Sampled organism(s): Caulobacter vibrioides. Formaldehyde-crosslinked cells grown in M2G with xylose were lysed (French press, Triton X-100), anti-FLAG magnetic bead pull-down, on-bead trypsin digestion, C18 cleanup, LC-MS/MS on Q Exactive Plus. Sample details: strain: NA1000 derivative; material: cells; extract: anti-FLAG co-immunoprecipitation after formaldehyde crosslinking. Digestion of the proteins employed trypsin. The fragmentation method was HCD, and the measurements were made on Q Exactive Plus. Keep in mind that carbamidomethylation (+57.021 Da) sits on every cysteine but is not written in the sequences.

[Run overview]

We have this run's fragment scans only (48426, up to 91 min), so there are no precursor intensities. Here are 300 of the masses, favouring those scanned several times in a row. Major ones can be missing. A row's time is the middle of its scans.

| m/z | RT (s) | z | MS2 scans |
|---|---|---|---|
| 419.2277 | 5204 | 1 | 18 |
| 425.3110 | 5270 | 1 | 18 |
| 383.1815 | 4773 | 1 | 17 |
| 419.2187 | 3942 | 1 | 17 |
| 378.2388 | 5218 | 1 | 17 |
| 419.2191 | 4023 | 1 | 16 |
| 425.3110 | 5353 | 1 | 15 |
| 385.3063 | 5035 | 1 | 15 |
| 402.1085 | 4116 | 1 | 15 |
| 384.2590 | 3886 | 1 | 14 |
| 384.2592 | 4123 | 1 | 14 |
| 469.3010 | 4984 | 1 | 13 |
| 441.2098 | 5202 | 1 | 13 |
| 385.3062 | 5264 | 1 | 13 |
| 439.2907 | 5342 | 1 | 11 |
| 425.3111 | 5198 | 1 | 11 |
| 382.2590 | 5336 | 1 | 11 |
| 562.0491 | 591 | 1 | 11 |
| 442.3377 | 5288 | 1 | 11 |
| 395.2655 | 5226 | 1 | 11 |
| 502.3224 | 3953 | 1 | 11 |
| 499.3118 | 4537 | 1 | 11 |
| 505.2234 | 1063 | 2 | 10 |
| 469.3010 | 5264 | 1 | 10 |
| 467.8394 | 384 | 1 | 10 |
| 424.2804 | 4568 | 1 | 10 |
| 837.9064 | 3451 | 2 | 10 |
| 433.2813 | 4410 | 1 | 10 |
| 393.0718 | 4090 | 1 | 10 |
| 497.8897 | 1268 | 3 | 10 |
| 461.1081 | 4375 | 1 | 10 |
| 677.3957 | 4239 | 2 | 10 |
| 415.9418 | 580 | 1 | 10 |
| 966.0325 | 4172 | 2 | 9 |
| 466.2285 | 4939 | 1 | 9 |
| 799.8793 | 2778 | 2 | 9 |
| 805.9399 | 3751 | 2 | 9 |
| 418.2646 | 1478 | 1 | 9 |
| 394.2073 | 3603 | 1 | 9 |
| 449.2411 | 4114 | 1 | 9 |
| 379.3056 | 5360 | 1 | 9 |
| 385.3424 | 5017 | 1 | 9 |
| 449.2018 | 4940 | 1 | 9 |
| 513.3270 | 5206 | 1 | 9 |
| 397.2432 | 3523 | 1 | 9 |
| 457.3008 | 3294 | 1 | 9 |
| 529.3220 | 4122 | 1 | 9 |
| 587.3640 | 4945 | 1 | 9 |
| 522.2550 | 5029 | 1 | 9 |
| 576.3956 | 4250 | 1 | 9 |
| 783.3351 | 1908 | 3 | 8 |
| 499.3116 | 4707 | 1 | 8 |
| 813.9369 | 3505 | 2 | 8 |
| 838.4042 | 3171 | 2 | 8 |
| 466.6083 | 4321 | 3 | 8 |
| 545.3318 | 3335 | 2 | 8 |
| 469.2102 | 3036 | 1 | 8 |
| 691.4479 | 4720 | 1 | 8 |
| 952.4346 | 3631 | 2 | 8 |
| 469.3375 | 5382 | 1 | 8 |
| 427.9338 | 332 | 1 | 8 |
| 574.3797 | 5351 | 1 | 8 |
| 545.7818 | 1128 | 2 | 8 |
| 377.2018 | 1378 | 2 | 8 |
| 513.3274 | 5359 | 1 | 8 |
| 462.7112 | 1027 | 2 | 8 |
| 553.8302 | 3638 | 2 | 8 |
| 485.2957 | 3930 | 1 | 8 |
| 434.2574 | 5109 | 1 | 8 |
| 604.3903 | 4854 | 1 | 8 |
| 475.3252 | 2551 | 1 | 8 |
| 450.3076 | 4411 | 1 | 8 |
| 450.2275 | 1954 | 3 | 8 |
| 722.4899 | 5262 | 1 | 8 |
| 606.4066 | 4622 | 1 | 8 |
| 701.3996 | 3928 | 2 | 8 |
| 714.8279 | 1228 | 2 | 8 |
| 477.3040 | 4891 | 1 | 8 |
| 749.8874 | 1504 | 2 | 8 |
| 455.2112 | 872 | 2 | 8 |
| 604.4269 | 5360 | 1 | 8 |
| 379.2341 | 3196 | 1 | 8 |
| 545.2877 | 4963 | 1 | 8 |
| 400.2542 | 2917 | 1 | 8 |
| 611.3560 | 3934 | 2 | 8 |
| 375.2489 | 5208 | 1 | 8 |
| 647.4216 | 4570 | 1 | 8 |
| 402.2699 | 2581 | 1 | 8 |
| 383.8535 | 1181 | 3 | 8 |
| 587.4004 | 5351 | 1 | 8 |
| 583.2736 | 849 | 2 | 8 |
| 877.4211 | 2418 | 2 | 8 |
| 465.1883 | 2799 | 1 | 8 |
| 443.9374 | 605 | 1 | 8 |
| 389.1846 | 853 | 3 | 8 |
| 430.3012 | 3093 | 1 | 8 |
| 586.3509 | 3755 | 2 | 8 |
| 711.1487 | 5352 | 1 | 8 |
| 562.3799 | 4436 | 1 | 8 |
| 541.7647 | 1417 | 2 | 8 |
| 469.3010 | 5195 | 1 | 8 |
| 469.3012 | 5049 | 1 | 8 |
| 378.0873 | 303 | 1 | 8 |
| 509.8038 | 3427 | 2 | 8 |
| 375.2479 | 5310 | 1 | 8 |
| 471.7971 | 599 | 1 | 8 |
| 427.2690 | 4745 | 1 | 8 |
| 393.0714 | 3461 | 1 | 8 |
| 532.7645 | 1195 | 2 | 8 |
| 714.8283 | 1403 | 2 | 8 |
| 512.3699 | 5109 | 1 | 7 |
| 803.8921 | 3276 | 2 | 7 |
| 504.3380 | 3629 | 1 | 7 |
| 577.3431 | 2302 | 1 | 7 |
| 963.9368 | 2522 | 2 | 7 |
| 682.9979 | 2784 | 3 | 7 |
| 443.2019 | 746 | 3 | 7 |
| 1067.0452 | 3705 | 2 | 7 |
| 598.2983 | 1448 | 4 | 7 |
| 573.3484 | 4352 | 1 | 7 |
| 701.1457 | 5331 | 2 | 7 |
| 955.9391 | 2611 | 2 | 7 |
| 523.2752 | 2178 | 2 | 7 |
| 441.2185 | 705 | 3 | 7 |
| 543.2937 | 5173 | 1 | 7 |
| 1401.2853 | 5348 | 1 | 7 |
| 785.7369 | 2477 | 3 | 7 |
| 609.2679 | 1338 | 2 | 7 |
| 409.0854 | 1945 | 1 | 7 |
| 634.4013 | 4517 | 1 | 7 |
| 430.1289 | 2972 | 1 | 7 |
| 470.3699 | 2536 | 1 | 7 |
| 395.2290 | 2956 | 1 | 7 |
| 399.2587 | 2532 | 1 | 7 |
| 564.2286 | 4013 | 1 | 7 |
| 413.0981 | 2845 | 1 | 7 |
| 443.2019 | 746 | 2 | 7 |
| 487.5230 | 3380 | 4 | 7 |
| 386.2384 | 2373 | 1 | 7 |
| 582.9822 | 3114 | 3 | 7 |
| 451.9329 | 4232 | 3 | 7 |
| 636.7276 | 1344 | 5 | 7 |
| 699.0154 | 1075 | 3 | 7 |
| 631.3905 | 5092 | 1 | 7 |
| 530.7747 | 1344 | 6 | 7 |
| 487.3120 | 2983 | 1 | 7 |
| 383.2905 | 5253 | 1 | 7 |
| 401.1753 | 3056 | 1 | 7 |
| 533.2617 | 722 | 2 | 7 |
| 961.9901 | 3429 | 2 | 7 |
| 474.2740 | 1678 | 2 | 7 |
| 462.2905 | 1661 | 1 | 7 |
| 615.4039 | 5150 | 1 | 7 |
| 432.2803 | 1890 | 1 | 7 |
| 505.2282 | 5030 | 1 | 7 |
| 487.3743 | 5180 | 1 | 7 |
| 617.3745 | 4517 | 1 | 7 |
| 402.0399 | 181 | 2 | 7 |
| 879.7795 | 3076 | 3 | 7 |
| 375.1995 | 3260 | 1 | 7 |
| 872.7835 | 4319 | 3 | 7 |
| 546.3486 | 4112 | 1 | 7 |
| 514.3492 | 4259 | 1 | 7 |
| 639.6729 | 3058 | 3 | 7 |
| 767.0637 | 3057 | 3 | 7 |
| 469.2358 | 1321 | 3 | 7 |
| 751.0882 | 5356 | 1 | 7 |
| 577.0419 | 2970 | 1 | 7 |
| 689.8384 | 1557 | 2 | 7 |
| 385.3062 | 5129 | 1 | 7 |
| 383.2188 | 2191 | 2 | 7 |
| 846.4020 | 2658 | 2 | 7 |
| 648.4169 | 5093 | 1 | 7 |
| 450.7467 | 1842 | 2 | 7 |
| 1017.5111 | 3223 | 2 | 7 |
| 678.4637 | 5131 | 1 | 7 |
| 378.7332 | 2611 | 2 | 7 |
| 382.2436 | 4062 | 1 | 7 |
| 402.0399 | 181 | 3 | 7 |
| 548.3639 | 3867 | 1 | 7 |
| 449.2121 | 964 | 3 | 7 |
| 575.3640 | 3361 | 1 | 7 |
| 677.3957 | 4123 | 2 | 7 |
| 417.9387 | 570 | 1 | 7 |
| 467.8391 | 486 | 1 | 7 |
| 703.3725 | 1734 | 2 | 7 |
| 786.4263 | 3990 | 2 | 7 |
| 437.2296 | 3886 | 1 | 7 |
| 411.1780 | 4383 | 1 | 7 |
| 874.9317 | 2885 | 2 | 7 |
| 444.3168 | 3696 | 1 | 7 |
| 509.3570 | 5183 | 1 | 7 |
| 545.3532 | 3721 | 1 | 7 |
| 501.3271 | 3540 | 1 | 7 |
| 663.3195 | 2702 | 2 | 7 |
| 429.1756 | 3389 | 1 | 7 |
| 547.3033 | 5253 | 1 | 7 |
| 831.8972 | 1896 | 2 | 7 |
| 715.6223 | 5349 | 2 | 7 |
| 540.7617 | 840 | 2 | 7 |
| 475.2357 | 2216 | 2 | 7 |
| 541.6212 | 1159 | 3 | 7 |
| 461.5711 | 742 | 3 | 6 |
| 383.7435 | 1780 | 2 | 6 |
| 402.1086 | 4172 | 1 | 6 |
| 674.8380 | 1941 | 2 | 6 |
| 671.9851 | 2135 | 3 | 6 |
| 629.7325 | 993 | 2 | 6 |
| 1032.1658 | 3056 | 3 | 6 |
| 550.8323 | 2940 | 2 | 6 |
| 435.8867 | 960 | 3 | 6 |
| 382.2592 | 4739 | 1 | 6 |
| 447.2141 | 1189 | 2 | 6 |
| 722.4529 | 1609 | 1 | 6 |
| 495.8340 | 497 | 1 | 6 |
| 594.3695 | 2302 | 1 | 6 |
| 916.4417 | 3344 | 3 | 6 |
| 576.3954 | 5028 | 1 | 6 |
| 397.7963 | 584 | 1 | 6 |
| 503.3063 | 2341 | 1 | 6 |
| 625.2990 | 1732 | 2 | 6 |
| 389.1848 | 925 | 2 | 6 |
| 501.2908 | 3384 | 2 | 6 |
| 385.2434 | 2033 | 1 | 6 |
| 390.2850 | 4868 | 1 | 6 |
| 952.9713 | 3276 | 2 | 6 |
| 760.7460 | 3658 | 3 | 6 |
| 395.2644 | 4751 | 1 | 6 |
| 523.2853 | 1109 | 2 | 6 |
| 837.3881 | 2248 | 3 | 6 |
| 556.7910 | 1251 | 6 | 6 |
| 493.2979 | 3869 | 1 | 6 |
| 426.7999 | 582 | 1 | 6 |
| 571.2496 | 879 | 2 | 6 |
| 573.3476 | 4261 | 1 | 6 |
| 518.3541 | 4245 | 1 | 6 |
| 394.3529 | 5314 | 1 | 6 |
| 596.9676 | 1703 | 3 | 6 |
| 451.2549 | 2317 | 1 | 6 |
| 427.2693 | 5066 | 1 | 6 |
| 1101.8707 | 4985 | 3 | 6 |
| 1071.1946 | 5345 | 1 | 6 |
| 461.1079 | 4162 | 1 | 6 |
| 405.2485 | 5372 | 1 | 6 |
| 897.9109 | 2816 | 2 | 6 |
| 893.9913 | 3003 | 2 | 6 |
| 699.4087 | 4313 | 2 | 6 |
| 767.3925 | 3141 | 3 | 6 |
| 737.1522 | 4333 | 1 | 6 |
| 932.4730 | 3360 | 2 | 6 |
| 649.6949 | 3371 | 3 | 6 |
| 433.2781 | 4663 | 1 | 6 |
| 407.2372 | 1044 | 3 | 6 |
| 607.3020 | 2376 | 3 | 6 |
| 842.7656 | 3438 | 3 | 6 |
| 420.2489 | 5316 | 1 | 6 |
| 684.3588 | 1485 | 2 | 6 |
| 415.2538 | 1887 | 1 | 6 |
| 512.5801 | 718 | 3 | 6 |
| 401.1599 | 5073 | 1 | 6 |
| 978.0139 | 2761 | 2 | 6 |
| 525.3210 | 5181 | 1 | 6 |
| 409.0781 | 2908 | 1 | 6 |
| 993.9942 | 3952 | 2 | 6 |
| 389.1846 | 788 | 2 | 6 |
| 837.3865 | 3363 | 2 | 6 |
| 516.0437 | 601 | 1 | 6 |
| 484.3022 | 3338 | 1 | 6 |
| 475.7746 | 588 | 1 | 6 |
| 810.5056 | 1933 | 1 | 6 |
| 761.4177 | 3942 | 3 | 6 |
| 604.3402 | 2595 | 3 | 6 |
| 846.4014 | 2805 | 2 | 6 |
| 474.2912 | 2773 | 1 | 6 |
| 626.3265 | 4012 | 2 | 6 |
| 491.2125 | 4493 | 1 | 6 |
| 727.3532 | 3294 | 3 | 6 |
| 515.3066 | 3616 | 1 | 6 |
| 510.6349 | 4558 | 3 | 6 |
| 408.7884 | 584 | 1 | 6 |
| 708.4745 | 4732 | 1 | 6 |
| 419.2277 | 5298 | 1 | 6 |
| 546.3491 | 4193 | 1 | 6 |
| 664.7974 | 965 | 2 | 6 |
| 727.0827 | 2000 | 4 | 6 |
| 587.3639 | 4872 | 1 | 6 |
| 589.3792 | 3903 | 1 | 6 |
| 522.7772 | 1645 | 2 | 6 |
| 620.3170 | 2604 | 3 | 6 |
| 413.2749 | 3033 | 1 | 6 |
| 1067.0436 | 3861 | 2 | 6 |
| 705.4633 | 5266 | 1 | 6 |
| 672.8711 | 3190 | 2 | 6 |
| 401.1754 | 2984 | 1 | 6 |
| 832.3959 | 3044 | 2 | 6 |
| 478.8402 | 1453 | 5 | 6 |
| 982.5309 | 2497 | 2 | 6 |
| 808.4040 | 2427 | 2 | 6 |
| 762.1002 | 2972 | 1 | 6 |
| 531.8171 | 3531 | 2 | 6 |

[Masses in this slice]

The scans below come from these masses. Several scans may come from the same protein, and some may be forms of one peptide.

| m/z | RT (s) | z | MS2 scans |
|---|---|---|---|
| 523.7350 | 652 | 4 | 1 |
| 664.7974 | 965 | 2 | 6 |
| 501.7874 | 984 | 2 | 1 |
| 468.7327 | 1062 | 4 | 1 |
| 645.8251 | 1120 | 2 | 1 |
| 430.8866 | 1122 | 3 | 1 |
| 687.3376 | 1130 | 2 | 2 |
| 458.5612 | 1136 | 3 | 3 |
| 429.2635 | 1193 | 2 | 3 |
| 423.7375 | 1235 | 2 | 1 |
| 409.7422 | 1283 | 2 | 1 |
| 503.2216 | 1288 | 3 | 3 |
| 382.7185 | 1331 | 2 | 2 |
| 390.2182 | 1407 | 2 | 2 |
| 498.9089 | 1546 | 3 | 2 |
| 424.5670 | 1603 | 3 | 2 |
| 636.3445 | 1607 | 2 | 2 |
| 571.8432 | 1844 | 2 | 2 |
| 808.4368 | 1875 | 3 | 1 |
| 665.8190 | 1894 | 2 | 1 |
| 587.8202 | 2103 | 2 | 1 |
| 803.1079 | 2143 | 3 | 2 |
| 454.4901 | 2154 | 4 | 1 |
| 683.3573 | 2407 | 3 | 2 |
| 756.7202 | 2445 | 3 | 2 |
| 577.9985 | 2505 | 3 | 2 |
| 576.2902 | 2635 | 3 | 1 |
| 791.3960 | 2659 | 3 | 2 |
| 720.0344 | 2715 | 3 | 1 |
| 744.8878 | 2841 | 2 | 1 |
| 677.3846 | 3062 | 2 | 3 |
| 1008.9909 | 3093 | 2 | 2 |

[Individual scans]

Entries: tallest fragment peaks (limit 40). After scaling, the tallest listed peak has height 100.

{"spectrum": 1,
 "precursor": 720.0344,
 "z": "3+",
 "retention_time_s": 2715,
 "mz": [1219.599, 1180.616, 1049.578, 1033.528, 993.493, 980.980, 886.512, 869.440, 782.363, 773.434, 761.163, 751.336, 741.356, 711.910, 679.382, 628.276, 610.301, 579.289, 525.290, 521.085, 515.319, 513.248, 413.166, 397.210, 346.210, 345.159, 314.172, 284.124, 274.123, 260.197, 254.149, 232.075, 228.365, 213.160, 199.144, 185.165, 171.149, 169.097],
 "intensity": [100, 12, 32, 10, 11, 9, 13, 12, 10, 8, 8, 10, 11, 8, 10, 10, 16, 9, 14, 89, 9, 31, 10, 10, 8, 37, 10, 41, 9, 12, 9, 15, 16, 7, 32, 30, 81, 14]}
Fragment annotation:
  679.382 y6
  993.493 y9
  1219.599 y11
  610.301 y11^2
  782.363 y14^2
  199.144 b2
  314.172 b3
  171.149 a2
  284.124 internal DPA
  345.159 internal AIC
  397.210 internal DPAI
  413.166 internal PEDA
  513.248 internal PAICA
Shortlist:
* VVDPAICALPEDAQADFAKK	0.90

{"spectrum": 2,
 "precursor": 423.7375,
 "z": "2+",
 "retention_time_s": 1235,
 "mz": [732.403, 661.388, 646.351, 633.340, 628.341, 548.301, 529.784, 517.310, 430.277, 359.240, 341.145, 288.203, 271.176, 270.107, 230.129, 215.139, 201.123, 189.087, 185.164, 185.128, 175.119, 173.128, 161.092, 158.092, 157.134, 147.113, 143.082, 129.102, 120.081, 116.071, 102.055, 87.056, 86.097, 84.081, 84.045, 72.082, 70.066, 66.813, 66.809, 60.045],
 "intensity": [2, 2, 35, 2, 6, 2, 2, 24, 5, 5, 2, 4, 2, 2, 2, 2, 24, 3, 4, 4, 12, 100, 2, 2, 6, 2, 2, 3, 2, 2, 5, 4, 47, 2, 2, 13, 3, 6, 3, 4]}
Fragment annotation:
  175.119 y1
  288.203 y2
  359.240 y3
  430.277 y4
  517.310 y5
  646.351 y6
  201.123 b2
  158.092 y1-NH3
  271.176 y2-NH3
  628.341 y6-H2O
  60.045 a1
  173.128 a2
  143.082 internal AA
  157.134 internal AL-CO
  185.128 internal AL
  84.045 immonium E-H2O
  86.097 immonium L/I
  102.055 immonium E
Shortlist:
* SLESAALR	0.99

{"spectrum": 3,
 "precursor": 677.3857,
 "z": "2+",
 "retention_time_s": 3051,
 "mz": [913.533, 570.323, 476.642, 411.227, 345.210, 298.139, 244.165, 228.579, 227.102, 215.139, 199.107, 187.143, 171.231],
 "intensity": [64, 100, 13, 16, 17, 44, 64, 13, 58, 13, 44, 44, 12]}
Fragment annotation:
  244.165 y2
  345.210 y3
  913.533 y9
  570.323 y11^2
  215.139 b2
  187.143 a2
  199.107 internal TP
  227.102 internal PE
  298.139 internal PEA
Shortlist:
* ITPEALEAAITPK	0.90

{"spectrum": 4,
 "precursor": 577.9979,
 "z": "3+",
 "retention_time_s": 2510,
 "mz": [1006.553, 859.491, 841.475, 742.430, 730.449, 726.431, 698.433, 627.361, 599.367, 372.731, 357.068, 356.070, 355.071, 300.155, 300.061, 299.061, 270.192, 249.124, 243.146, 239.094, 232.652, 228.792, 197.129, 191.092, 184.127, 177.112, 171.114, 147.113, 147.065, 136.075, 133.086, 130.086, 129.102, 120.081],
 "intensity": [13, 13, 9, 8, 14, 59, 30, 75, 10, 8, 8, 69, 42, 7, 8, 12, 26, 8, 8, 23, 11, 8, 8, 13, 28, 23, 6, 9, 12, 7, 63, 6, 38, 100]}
Fragment annotation:
  147.113 y1
  730.449 y6
  859.491 y7
  1006.553 y8
  270.192 b2
  184.127 b3^2
  232.652 b4^2
  627.361 b5
  726.431 b6
  129.102 y1-H2O
  130.086 y1-NH3
  841.475 y7-H2O
  599.367 a5
  698.433 a6
  243.146 internal NK
  120.081 immonium F
  136.075 immonium Y
Shortlist:
* RLPPYVFEEVNKIK	0.99

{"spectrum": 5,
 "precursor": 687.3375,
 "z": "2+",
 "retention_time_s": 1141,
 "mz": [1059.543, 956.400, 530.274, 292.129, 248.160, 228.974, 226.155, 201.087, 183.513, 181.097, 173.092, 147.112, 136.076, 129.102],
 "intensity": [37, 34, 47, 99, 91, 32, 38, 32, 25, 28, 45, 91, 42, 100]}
Fragment annotation:
  147.112 y1
  248.160 y2
  1059.543 y9
  530.274 y9^2
  201.087 b2
  956.400 b8
  129.102 y1-H2O
  173.092 a2
  226.155 internal PK
Shortlist:
* AENPKDWDVATK	0.90

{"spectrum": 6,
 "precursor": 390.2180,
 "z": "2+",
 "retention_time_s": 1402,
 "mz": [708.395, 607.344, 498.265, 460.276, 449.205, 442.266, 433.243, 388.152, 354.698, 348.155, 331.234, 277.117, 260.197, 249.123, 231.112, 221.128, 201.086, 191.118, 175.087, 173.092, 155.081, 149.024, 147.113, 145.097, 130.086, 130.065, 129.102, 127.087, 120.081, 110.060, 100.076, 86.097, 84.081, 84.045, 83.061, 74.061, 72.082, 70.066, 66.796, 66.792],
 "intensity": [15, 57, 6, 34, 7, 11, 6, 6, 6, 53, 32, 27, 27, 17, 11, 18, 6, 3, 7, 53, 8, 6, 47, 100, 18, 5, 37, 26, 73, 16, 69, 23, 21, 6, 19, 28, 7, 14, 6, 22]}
Fragment annotation:
  147.113 y1
  260.197 y2
  331.234 y3
  460.276 y4
  607.344 y5
  708.395 y6
  354.698 y6^2
  173.092 b2
  449.205 b4
  129.102 y1-H2O
  130.086 y1-NH3
  442.266 y4-H2O
  155.081 b2-H2O
  145.097 a2
  201.086 internal EA
  221.128 internal TF-CO
  231.112 internal TF-H2O
  249.123 internal TF
  277.117 internal FE
  348.155 internal FEA
  74.061 immonium T
  84.045 immonium E-H2O
  84.081 immonium K-NH3
  86.097 immonium L/I
  120.081 immonium F
Shortlist:
* ATFEALK	0.99

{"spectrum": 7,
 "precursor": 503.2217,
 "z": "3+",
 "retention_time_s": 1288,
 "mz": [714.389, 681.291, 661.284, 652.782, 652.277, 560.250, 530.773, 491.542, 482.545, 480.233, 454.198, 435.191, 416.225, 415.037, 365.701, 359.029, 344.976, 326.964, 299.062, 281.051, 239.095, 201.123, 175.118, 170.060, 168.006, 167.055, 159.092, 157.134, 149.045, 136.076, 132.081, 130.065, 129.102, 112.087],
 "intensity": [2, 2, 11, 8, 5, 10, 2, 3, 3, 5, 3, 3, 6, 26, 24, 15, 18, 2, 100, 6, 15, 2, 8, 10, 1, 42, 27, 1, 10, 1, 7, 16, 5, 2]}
Fragment annotation: no ion series assigned
Shortlist: no confident match

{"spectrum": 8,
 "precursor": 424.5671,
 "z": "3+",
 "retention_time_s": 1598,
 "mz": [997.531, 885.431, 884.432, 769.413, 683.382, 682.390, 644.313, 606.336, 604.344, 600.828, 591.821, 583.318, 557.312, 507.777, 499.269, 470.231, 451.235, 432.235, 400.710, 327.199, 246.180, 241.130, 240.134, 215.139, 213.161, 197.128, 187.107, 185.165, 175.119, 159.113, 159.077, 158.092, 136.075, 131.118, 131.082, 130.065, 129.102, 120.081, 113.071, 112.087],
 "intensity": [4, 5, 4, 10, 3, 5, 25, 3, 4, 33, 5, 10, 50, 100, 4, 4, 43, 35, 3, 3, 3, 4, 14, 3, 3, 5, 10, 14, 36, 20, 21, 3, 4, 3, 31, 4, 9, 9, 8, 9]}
Fragment annotation:
  175.119 y1
  432.235 y3
  644.313 y5
  400.710 y6^2
  451.235 y7^2
  507.777 y8^2
  557.312 y9^2
  600.828 y10^2
  159.077 b2
  158.092 y1-NH3
  884.432 y7-NH3
  499.269 y8-NH3^2
  591.821 y10-H2O^2
  240.134 b3-H2O
  131.082 a2
  159.113 internal SV-CO
  185.165 internal VI-CO
  187.107 internal SV
  197.128 internal IT-H2O
  213.161 internal VI
  215.139 internal IT
  112.087 immonium R-NH3
Shortlist:
* ASVITRPDWAR	0.99

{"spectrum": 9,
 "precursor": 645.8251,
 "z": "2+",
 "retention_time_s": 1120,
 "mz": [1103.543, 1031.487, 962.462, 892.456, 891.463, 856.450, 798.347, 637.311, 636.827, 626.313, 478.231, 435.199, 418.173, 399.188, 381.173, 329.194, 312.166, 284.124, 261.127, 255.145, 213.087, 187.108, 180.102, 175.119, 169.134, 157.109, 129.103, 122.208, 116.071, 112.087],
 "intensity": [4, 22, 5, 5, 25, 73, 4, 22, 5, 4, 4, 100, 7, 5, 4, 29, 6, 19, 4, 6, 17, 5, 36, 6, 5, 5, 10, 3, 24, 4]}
Fragment annotation:
  175.119 y1
  329.194 y3
  856.450 y8
  435.199 b3
  962.462 b8
  157.109 y1-H2O
  255.145 y2-NH3
  312.166 y3-NH3
  418.173 b3-NH3
  636.827 precursor-H2O^2
  637.311 precursor-NH3^2
  213.087 internal DP
  284.124 internal EGP
  112.087 immonium R-NH3
Shortlist:
* RYDPLTSEGPR	0.90

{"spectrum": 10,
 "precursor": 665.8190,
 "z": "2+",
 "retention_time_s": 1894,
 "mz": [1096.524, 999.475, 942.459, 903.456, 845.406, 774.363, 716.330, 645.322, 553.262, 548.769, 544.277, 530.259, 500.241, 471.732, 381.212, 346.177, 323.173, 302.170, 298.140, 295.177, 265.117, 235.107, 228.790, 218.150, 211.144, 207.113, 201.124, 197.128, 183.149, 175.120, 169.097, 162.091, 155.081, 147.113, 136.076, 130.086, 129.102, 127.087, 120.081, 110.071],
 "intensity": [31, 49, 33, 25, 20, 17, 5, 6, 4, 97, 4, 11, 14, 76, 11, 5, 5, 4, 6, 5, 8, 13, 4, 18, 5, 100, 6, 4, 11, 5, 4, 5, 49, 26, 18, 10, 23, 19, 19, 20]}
Fragment annotation:
  147.113 y1
  218.150 y2
  381.212 y3
  544.277 y4
  645.322 y5
  774.363 y6
  845.406 y7
  942.459 y8
  471.732 y8^2
  999.475 y9
  500.241 y9^2
  1096.524 y10
  548.769 y10^2
  235.107 b2
  129.102 y1-H2O
  130.086 y1-NH3
  201.124 y2-NH3
  207.113 a2
  127.087 internal PG-CO
  155.081 internal PG
  169.097 internal PA
  265.117 internal TY
  298.140 internal PAE
  323.173 internal PGPA
  553.262 internal PGPAET
  120.081 immonium F
  136.076 immonium Y
Shortlist:
* SFPGPAETYYAK	0.99

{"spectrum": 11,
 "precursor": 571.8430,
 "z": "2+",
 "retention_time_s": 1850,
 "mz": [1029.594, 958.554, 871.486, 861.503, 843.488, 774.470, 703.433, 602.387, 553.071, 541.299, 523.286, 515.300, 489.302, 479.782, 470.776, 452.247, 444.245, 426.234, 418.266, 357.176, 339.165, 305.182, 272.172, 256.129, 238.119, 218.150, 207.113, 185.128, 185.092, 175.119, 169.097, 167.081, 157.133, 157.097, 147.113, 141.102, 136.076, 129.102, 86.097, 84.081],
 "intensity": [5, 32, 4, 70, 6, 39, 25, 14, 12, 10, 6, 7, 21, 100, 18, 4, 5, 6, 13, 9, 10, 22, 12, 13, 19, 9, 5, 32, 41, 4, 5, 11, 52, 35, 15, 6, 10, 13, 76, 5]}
Fragment annotation:
  147.113 y1
  218.150 y2
  305.182 y3
  418.266 y4
  489.302 y5
  602.387 y6
  703.433 y7
  774.470 y8
  861.503 y9
  958.554 y10
  479.782 y10^2
  1029.594 y11
  515.300 y11^2
  185.128 b2
  541.299 b6
  129.102 y1-H2O
  843.488 y9-H2O
  470.776 y10-H2O^2
  523.286 b6-H2O
  157.133 a2
  141.102 internal AP-CO
  157.097 internal PS-CO
  167.081 internal PS-H2O
  169.097 internal AP
  185.092 internal PS
  238.119 internal APS-H2O
  256.129 internal APS
  357.176 internal PSAT
  84.081 immonium K-NH3
  86.097 immonium L/I
Shortlist:
* IAPSATIAISAK	0.99

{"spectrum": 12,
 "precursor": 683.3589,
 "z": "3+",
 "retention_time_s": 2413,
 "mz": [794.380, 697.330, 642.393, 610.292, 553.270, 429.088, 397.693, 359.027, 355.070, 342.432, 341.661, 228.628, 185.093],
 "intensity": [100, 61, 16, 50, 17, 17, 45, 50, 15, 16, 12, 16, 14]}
Fragment annotation:
  553.270 y5
  610.292 y6
  697.330 y7
  794.380 y8
  397.693 y8^2
  642.393 b5
  185.093 internal SP
Shortlist:
* TKWLIINSPSNPSGGAYSR	0.90

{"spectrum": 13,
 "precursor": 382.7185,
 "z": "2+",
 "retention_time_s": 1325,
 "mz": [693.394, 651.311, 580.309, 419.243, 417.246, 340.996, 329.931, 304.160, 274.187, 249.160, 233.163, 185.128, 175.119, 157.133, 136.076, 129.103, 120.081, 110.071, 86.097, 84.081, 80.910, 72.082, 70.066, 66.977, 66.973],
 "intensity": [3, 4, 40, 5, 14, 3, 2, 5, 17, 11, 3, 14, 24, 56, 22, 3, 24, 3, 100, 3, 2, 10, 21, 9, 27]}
Fragment annotation:
  580.309 y6
  693.394 y7
  185.128 b2
  129.103 y1-H2O
  157.133 a2
  84.081 immonium K-NH3
  86.097 immonium L/I
  136.076 immonium Y
Shortlist:
* AIAAAYGK	0.90

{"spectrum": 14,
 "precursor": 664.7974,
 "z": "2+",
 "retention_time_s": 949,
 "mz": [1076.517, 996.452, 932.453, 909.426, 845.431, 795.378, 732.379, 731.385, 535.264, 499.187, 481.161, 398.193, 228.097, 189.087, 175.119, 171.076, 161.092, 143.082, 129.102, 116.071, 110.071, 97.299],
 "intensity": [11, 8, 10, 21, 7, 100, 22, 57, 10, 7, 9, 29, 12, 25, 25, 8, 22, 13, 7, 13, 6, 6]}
Fragment annotation:
  175.119 y1
  535.264 y4
  795.378 y6
  398.193 y6^2
  909.426 y7
  996.452 y8
  189.087 b2
  731.385 y6-CH4SO
  932.453 y8-CH4SO
  171.076 b2-H2O
  228.097 b3-H2O
  161.092 a2
Shortlist:
* STGSSNPYNM(ox)VR	0.99

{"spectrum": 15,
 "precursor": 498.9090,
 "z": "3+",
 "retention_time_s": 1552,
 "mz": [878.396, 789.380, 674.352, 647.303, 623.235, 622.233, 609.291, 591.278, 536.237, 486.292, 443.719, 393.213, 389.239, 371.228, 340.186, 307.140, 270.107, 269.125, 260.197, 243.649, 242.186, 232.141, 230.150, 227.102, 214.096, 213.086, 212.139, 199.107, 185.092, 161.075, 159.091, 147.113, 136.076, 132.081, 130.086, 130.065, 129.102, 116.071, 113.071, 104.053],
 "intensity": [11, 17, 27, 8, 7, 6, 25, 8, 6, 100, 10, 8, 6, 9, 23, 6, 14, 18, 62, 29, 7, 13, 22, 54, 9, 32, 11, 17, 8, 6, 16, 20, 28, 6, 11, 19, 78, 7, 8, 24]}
Fragment annotation:
  147.113 y1
  260.197 y2
  389.239 y3
  486.292 y4
  243.649 y4^2
  674.352 y6
  789.380 y7
  443.719 y8^2
  230.150 b2
  393.213 b3
  609.291 b5
  878.396 b8
  129.102 y1-H2O
  130.086 y1-NH3
  242.186 y2-H2O
  371.228 y3-H2O
  212.139 b2-H2O
  591.278 b5-H2O
  185.092 internal DP-CO
  199.107 internal PE-CO
  213.086 internal DP
  227.102 internal PE
  270.107 internal PDG
  340.186 internal PEL
  104.053 immonium M
  136.076 immonium Y
Shortlist:
* TKYTDPDGMPELK	0.99

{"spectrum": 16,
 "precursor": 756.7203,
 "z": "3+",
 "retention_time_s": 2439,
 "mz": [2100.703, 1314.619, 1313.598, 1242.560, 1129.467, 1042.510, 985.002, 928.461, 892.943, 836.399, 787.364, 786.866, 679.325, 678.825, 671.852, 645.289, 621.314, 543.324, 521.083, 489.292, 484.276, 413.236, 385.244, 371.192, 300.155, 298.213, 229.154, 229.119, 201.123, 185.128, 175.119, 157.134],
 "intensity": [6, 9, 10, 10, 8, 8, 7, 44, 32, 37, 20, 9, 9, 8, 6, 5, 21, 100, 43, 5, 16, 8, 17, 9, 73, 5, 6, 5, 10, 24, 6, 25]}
Fragment annotation:
  175.119 y1
  543.324 y5
  621.314 y11^2
  678.825 y12^2
  786.866 y14^2
  836.399 y15^2
  892.943 y16^2
  928.461 y17^2
  985.002 y18^2
  1042.510 y19^2
  185.128 b2
  300.155 b3
  413.236 b4
  484.276 b5
  157.134 a2
  385.244 a4
  201.123 internal VT
  229.119 internal DI
  298.213 internal IAI
  371.192 internal ADIA
  679.325 y12^2+i
Shortlist:
* LADIAIVTDDNPRSEDPASIR	0.99

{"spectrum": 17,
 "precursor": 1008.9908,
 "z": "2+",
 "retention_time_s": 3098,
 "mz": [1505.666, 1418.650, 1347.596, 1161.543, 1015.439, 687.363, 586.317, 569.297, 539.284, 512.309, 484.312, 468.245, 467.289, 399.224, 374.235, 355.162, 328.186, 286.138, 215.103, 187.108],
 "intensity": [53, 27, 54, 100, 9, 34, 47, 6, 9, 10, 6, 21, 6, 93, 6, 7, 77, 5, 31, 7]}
Fragment annotation:
  374.235 y3
  586.317 y5
  687.363 y6
  1161.543 y10
  1347.596 y12
  1418.650 y13
  1505.666 y14
  215.103 b2
  328.186 b3
  399.224 b4
  512.309 b5
  569.297 y5-NH3
  187.108 a2
  484.312 a5
  355.162 internal AGEP
Shortlist:
* DVIALSAGEPDFDTPDNIK	0.99

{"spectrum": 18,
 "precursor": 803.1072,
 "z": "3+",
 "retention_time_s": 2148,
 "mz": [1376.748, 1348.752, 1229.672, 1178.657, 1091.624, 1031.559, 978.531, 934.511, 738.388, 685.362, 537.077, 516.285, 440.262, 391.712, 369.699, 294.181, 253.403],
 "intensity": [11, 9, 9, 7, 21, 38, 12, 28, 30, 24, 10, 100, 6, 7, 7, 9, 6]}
Fragment annotation:
  440.262 y4
  738.388 y7
  369.699 y7^2
  934.511 y9
  1031.559 y10
  516.285 y10^2
  1229.672 y12
  685.362 b6
  391.712 b7^2
  978.531 b9
  1091.624 b10
  1178.657 b11
  1376.748 b13
  1348.752 a13
  294.181 internal PPV
Shortlist:
* RVEQTAPPVISPTPPVPSNPPAR	0.90

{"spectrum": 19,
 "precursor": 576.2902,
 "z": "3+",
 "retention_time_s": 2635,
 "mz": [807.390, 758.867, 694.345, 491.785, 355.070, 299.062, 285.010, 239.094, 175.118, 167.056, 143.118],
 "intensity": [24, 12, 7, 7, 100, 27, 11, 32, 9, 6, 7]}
Fragment annotation:
  175.118 y1
  694.345 y12^2
  758.867 y13^2
  807.390 y14^2
Shortlist:
* IPEAYREAGSMLFSR	0.90

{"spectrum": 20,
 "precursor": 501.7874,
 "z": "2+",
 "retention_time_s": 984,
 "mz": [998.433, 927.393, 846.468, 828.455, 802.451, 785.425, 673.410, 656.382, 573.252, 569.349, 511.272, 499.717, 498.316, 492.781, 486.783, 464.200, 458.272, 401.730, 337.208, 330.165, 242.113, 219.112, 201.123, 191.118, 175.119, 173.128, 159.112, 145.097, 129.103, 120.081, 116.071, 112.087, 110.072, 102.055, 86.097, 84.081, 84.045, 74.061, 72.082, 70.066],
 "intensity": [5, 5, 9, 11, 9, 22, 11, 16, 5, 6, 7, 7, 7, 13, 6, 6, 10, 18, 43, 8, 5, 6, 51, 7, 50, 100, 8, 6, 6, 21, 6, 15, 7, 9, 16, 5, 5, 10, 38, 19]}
Against scan 2, the neutral mass is about 156.10 Da heavier. The peaks in common include that scan's b2 and y1. Moved by the same mass: that scan's y5 to 673.410 (y6 here), y6 to 802.451 (y7 here).
Fragment annotation:
  175.119 y1
  673.410 y6
  337.208 y6^2
  802.451 y7
  401.730 y7^2
  458.272 y8^2
  201.123 b2
  330.165 b3
  828.455 b8
  498.316 y4-NH3
  569.349 y5-NH3
  656.382 y6-NH3
  785.425 y7-NH3
  173.128 a2
  492.781 precursor-H2O^2
  84.045 immonium E-H2O
  86.097 immonium L/I
  102.055 immonium E
  112.087 immonium R-NH3
Shortlist:
* SLESAALRR	0.99

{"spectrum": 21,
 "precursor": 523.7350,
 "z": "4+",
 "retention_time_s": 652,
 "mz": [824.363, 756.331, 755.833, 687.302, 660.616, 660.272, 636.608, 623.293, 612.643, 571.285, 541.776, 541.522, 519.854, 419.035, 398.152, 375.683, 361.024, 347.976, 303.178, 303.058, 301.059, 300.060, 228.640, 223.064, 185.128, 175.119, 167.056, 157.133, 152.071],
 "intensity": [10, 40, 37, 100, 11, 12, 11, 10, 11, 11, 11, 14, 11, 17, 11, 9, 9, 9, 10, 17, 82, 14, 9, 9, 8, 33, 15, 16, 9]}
Fragment annotation:
  175.119 y1
  303.178 y3
  687.302 y13^2
  755.833 y14^2
  824.363 y15^2
  636.608 y17^3
  185.128 b2
  157.133 a2
  398.152 internal MEH
  756.331 y14^2+i
Shortlist:
* LAMEHHPDRNGGCENAAGR	0.90

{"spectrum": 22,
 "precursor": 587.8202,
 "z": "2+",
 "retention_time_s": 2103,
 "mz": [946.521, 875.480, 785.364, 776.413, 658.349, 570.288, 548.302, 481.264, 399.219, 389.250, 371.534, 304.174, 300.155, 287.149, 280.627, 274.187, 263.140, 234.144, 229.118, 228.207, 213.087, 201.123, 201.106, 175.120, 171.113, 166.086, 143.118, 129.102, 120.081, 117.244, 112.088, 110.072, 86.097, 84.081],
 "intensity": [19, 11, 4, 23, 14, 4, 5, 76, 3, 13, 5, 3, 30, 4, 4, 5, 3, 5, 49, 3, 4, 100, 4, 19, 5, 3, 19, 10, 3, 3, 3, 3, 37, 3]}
Fragment annotation:
  234.144 y2
  548.302 y5
  776.413 y7
  875.480 y8
  946.521 y9
  229.118 b2
  300.155 b3
  399.219 b4
  129.102 y1-H2O
  201.123 a2
  143.118 internal AV-CO
  171.113 internal AV
  84.081 immonium K-NH3
  86.097 immonium L/I
Shortlist:
* DIAVEVNSLSK	0.99

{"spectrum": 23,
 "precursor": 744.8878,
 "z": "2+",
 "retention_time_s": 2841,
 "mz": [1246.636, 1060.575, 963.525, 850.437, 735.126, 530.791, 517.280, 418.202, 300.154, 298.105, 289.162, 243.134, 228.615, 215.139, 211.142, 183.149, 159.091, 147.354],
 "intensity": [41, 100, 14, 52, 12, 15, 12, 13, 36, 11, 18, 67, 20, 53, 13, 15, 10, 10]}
Fragment annotation:
  289.162 y2
  418.202 y3
  850.437 y7
  963.525 y8
  1060.575 y9
  530.791 y9^2
  1246.636 y11
  243.134 b2
  300.154 b3
  215.139 a2
  183.149 internal PL-CO
  211.142 internal PL
Shortlist:
* IEGEPLGYLVENR	0.99

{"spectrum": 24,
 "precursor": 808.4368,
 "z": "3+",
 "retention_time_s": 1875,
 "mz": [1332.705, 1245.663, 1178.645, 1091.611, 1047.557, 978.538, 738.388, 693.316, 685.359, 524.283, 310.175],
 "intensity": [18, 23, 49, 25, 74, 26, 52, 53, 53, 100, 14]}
Fragment annotation:
  738.388 y7
  1047.557 y10
  524.283 y10^2
  1245.663 y12
  1332.705 y13
  685.359 b6
  978.538 b9
  1091.611 b10
  1178.645 b11
  310.175 internal P(ox)PV
Shortlist:
* RVEQTAPPVISPTP(ox)PVPSNPPAR	0.20
* RVEQTAPPVISPTPP(ox)VPSNPPAR	0.20
The doubt is over which residue is modified.

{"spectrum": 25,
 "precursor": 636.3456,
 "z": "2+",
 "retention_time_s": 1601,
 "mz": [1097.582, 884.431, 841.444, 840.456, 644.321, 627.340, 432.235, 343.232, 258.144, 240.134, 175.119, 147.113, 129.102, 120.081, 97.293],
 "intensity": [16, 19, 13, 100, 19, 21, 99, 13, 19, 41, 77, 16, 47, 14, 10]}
Fragment annotation:
  175.119 y1
  432.235 y3
  258.144 b3
  840.456 b8
  1097.582 b10
  884.431 y7-NH3
  240.134 b3-H2O
  627.340 precursor-H2O^2
Shortlist:
* ASVITRPDWAR	0.90

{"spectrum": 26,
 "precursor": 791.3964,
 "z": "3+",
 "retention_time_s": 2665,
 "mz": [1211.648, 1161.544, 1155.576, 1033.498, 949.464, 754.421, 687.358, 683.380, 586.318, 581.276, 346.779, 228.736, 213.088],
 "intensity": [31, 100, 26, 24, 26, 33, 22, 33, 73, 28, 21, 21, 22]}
Compared with scan 17, the neutral mass is about 355.20 Da heavier. The peaks in common include scan 17's y5, y6 and y10. Moved by the same mass: scan 17's b3 to 683.380 (b7 here), b4 to 754.421 (b8 here).
Fragment annotation:
  586.318 y5
  687.358 y6
  949.464 y8
  1161.544 y10
  581.276 y10^2
  683.380 b7
  754.421 b8
  1211.648 b13
  213.088 internal PD
Shortlist:
* AAGRDVIALSAGEPDFDTPDNIK	0.90

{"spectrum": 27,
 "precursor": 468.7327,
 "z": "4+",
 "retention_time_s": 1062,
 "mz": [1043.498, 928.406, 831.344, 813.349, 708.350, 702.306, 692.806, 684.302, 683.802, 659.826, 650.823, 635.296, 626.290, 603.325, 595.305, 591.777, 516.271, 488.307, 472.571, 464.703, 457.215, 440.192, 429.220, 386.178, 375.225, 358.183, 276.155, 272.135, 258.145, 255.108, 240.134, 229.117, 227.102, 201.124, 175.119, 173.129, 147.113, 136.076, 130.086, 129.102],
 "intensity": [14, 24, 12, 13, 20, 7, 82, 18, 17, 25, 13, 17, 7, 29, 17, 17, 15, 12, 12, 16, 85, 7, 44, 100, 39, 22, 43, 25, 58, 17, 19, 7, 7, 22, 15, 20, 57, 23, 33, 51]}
Fragment annotation:
  147.113 y1
  276.155 y2
  375.225 y3
  488.307 y4
  595.305 y10^2
  659.826 y11^2
  708.350 y12^2
  472.571 y12^3
  272.135 b2
  386.178 b3
  457.215 b4
  591.777 b10^2
  635.296 b11^2
  692.806 b12^2
  129.102 y1-H2O
  130.086 y1-NH3
  258.145 y2-H2O
  650.823 y11-H2O^2
  255.108 b2-NH3
  440.192 b4-NH3
  626.290 b11-H2O^2
  683.802 b12-H2O^2
  358.183 a3
  429.220 a4
  201.124 internal DI-CO
  227.102 internal PE
  229.117 internal DI
  684.302 b12-H2O^2+i
Shortlist:
* DRNAPEERVDSDIVEK	0.99

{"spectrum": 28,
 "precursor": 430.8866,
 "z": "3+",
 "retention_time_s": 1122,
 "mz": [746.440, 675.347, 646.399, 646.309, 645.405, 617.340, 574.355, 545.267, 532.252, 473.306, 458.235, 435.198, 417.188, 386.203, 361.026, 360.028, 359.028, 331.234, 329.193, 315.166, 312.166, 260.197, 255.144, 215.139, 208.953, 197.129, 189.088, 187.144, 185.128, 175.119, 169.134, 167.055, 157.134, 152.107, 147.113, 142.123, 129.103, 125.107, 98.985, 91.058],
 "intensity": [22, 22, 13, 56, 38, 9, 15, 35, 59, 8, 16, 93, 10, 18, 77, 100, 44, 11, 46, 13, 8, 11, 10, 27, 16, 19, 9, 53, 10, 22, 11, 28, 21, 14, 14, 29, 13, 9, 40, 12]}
The same neutral mass as scan 9, in a different charge state and at about the same time. Recurring here: scan 9's b3, y1 and y3.
Fragment annotation:
  175.119 y1
  329.193 y3
  458.235 y4
  545.267 y5
  646.309 y6
  435.198 b3
  532.252 b4
  255.144 y2-NH3
  312.166 y3-NH3
  417.188 b3-H2O
Shortlist:
* RYDPLTSEGPR	0.99
Probably co-isolated: LTATAAAIK, 2+, precursor 430.27. Ions: y1 147.113, b2 215.139, y2 260.197, y3 331.234, y5 473.306, y6 574.355, y8 746.440

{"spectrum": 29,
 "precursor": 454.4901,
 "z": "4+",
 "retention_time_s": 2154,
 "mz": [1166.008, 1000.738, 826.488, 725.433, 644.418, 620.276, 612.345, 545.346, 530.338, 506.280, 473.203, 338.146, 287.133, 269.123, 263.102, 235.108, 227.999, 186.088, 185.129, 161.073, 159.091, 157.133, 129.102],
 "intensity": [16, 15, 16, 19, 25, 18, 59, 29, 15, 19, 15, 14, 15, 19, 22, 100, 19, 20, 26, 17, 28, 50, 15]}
Fragment annotation:
  612.345 y5
  725.433 y6
  826.488 y7
  506.280 y9^2
  473.203 b5
  620.276 b6
  129.102 y1-H2O
  287.133 a3
  338.146 internal AEH
Shortlist:
* QADSAFALANTIAEHKK	0.90

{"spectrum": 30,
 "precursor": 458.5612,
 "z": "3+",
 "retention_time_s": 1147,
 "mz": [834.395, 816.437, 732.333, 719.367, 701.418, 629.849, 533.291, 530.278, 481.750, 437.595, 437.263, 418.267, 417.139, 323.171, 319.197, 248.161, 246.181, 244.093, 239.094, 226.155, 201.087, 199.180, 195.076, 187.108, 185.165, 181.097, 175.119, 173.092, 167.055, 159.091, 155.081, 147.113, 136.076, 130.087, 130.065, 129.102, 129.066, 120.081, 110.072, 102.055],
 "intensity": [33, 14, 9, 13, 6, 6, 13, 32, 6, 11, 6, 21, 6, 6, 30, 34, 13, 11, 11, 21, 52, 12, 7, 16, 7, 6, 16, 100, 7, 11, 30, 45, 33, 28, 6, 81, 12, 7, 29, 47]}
Same neutral mass as scan 5, at another charge and at about the same time. The peaks in common include that scan's b2, y1, y2 and y9^2.
Fragment annotation:
  147.113 y1
  248.161 y2
  319.197 y3
  418.267 y4
  533.291 y5
  719.367 y6
  834.395 y7
  481.750 y8^2
  530.278 y9^2
  201.087 b2
  129.102 y1-H2O
  130.087 y1-NH3
  173.092 a2
  226.155 internal PK
  244.093 internal EN
  417.139 internal DWD
  102.055 immonium E
  159.091 immonium W
Shortlist:
* AENPKDWDVATK	0.99

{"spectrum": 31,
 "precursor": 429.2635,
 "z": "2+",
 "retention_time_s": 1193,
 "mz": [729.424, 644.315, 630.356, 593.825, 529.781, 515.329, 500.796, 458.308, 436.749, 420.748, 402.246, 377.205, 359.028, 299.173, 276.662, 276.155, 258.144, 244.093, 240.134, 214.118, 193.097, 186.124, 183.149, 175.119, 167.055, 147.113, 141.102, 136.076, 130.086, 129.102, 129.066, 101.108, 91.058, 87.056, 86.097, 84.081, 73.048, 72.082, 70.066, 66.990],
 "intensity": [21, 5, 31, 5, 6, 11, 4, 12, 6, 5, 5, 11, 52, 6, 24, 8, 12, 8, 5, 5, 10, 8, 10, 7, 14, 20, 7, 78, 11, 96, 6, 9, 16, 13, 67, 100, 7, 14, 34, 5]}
Fragment annotation:
  175.119 y1
  458.308 y4
  630.356 y6
  729.424 y7
  101.108 a1
  420.748 precursor-NH3^2
  72.082 immonium V
  84.081 immonium K-NH3
  86.097 immonium L/I
Shortlist:
* KVGDILGR	0.99

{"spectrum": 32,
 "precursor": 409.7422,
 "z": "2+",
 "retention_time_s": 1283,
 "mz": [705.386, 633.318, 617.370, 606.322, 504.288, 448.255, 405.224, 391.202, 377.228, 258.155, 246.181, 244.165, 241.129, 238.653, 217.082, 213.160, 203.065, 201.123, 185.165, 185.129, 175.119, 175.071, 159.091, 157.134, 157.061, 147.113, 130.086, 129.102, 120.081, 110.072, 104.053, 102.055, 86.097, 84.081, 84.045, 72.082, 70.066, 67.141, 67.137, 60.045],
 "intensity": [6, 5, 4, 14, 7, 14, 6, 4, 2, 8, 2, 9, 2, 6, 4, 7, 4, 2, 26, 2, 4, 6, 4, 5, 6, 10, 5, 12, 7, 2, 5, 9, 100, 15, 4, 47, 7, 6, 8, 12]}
Fragment annotation:
  147.113 y1
  448.255 y4
  606.322 y6
  705.386 y7
  213.160 b2
  129.102 y1-H2O
  130.086 y1-NH3
  185.165 a2
  60.045 immonium S
  70.066 immonium P
  72.082 immonium V
  84.081 immonium K-NH3
  86.097 immonium L/I
  120.081 immonium F
Shortlist:
* IVASPGFK	0.98

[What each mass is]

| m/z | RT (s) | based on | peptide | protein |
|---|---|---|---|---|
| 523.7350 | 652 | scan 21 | LAMEHHPDRNGGCENAAGR | dnaJ |
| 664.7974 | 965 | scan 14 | STGSSNPYNM(ox)VR | rpsE |
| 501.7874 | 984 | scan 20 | SLESAALRR | Aminotransferase (A0A0H3C8I0) |
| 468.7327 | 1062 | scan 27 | DRNAPEERVDSDIVEK | rpsE |
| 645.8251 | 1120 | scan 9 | RYDPLTSEGPR | tonB1 |
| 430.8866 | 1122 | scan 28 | RYDPLTSEGPR | tonB1 |
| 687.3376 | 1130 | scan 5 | AENPKDWDVATK | metZ |
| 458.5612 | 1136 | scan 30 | AENPKDWDVATK | metZ |
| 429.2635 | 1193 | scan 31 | KVGDILGR | rpsE |
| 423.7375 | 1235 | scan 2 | SLESAALR | Aminotransferase (A0A0H3C8I0) |
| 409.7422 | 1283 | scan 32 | IVASPGFK | Aminoacyl-histidine dipeptidase (A0A0H3CE08) |
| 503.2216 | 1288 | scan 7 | unknown | - |
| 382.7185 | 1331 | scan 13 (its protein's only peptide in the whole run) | AIAAAYGK | Type 1 glutamine amidotransferase (GATase1)-like domain protein (A0A0H3C312) (rests on one peptide) |
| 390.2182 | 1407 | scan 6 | ATFEALK | rpsE |
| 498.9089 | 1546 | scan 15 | TKYTDPDGMPELK | Aminotransferase (A0A0H3C8I0) |
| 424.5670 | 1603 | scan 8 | ASVITRPDWAR | tonB1 |
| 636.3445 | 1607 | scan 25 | ASVITRPDWAR | tonB1 |
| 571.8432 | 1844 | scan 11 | IAPSATIAISAK | Aminotransferase (A0A0H3C8I0) |
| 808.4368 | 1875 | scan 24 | RVEQTAPPVISPTP(ox)PVPSNPPAR (only a guess) | tonB1, if the peptide is right |
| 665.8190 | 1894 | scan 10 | SFPGPAETYYAK | panB |
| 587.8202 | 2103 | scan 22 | DIAVEVNSLSK | Aminotransferase (A0A0H3C7C8) |
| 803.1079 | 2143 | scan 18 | RVEQTAPPVISPTPPVPSNPPAR | tonB1 |
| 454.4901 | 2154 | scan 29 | QADSAFALANTIAEHKK | metZ |
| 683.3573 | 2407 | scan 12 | TKWLIINSPSNPSGGAYSR | Aminotransferase (A0A0H3C8I0) |
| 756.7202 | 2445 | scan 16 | LADIAIVTDDNPRSEDPASIR | murE |
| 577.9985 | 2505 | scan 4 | RLPPYVFEEVNKIK | Aminotransferase (A0A0H3C7C8) |
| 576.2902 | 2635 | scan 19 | IPEAYREAGSMLFSR | Aminotransferase (A0A0H3C7C8) |
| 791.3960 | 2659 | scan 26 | AAGRDVIALSAGEPDFDTPDNIK | Aminotransferase (A0A0H3C8I0) |
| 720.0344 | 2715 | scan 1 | VVDPAICALPEDAQADFAKK | phosphoserine transaminase (A0A0H3CCZ2) |
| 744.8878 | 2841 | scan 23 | IEGEPLGYLVENR | 2-polyprenyl-6-methoxyphenol hydroxylase (A0A0H3C4H9) |
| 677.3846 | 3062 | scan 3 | ITPEALEAAITPK | Aminotransferase (A0A0H3C8I0) |
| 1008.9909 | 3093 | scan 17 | DVIALSAGEPDFDTPDNIK | Aminotransferase (A0A0H3C8I0) |

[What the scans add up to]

- Scans 2, 3, 11, 12, 15, 17, 20 and 26: 8 peptides of Aminotransferase (CCNA_01603, A0A0H3C8I0). These scans cover residues 2-22, 28-50, 62-74 and 152-183 of its 400 residues.
- Scans 4, 19 and 22: 3 peptides of Aminotransferase (CCNA_01446, A0A0H3C7C8). These scans cover residues 10-23, 229-239 and 329-343 of its 406 residues.
- Scans 5, 29 and 30: 2 peptides of O-succinylhomoserine sulfhydrylase (metZ, A0A0H3C9I9). These scans cover residues 2-13 and 267-283 of its 394 residues.
- Scans 6, 14, 27 and 31: 4 peptides of Small ribosomal subunit protein uS5 (rpsE, B8H4F1). These scans cover residues 19-34, 148-166 and 181-188 of its 201 residues.
- Scans 8, 9, 18, 25 and 28: 3 peptides of TonB1 protein (tonB1, A0A0H3C912). These scans cover residues 11-21 and 121-154 of its 243 residues. Scan 24 may belong here too.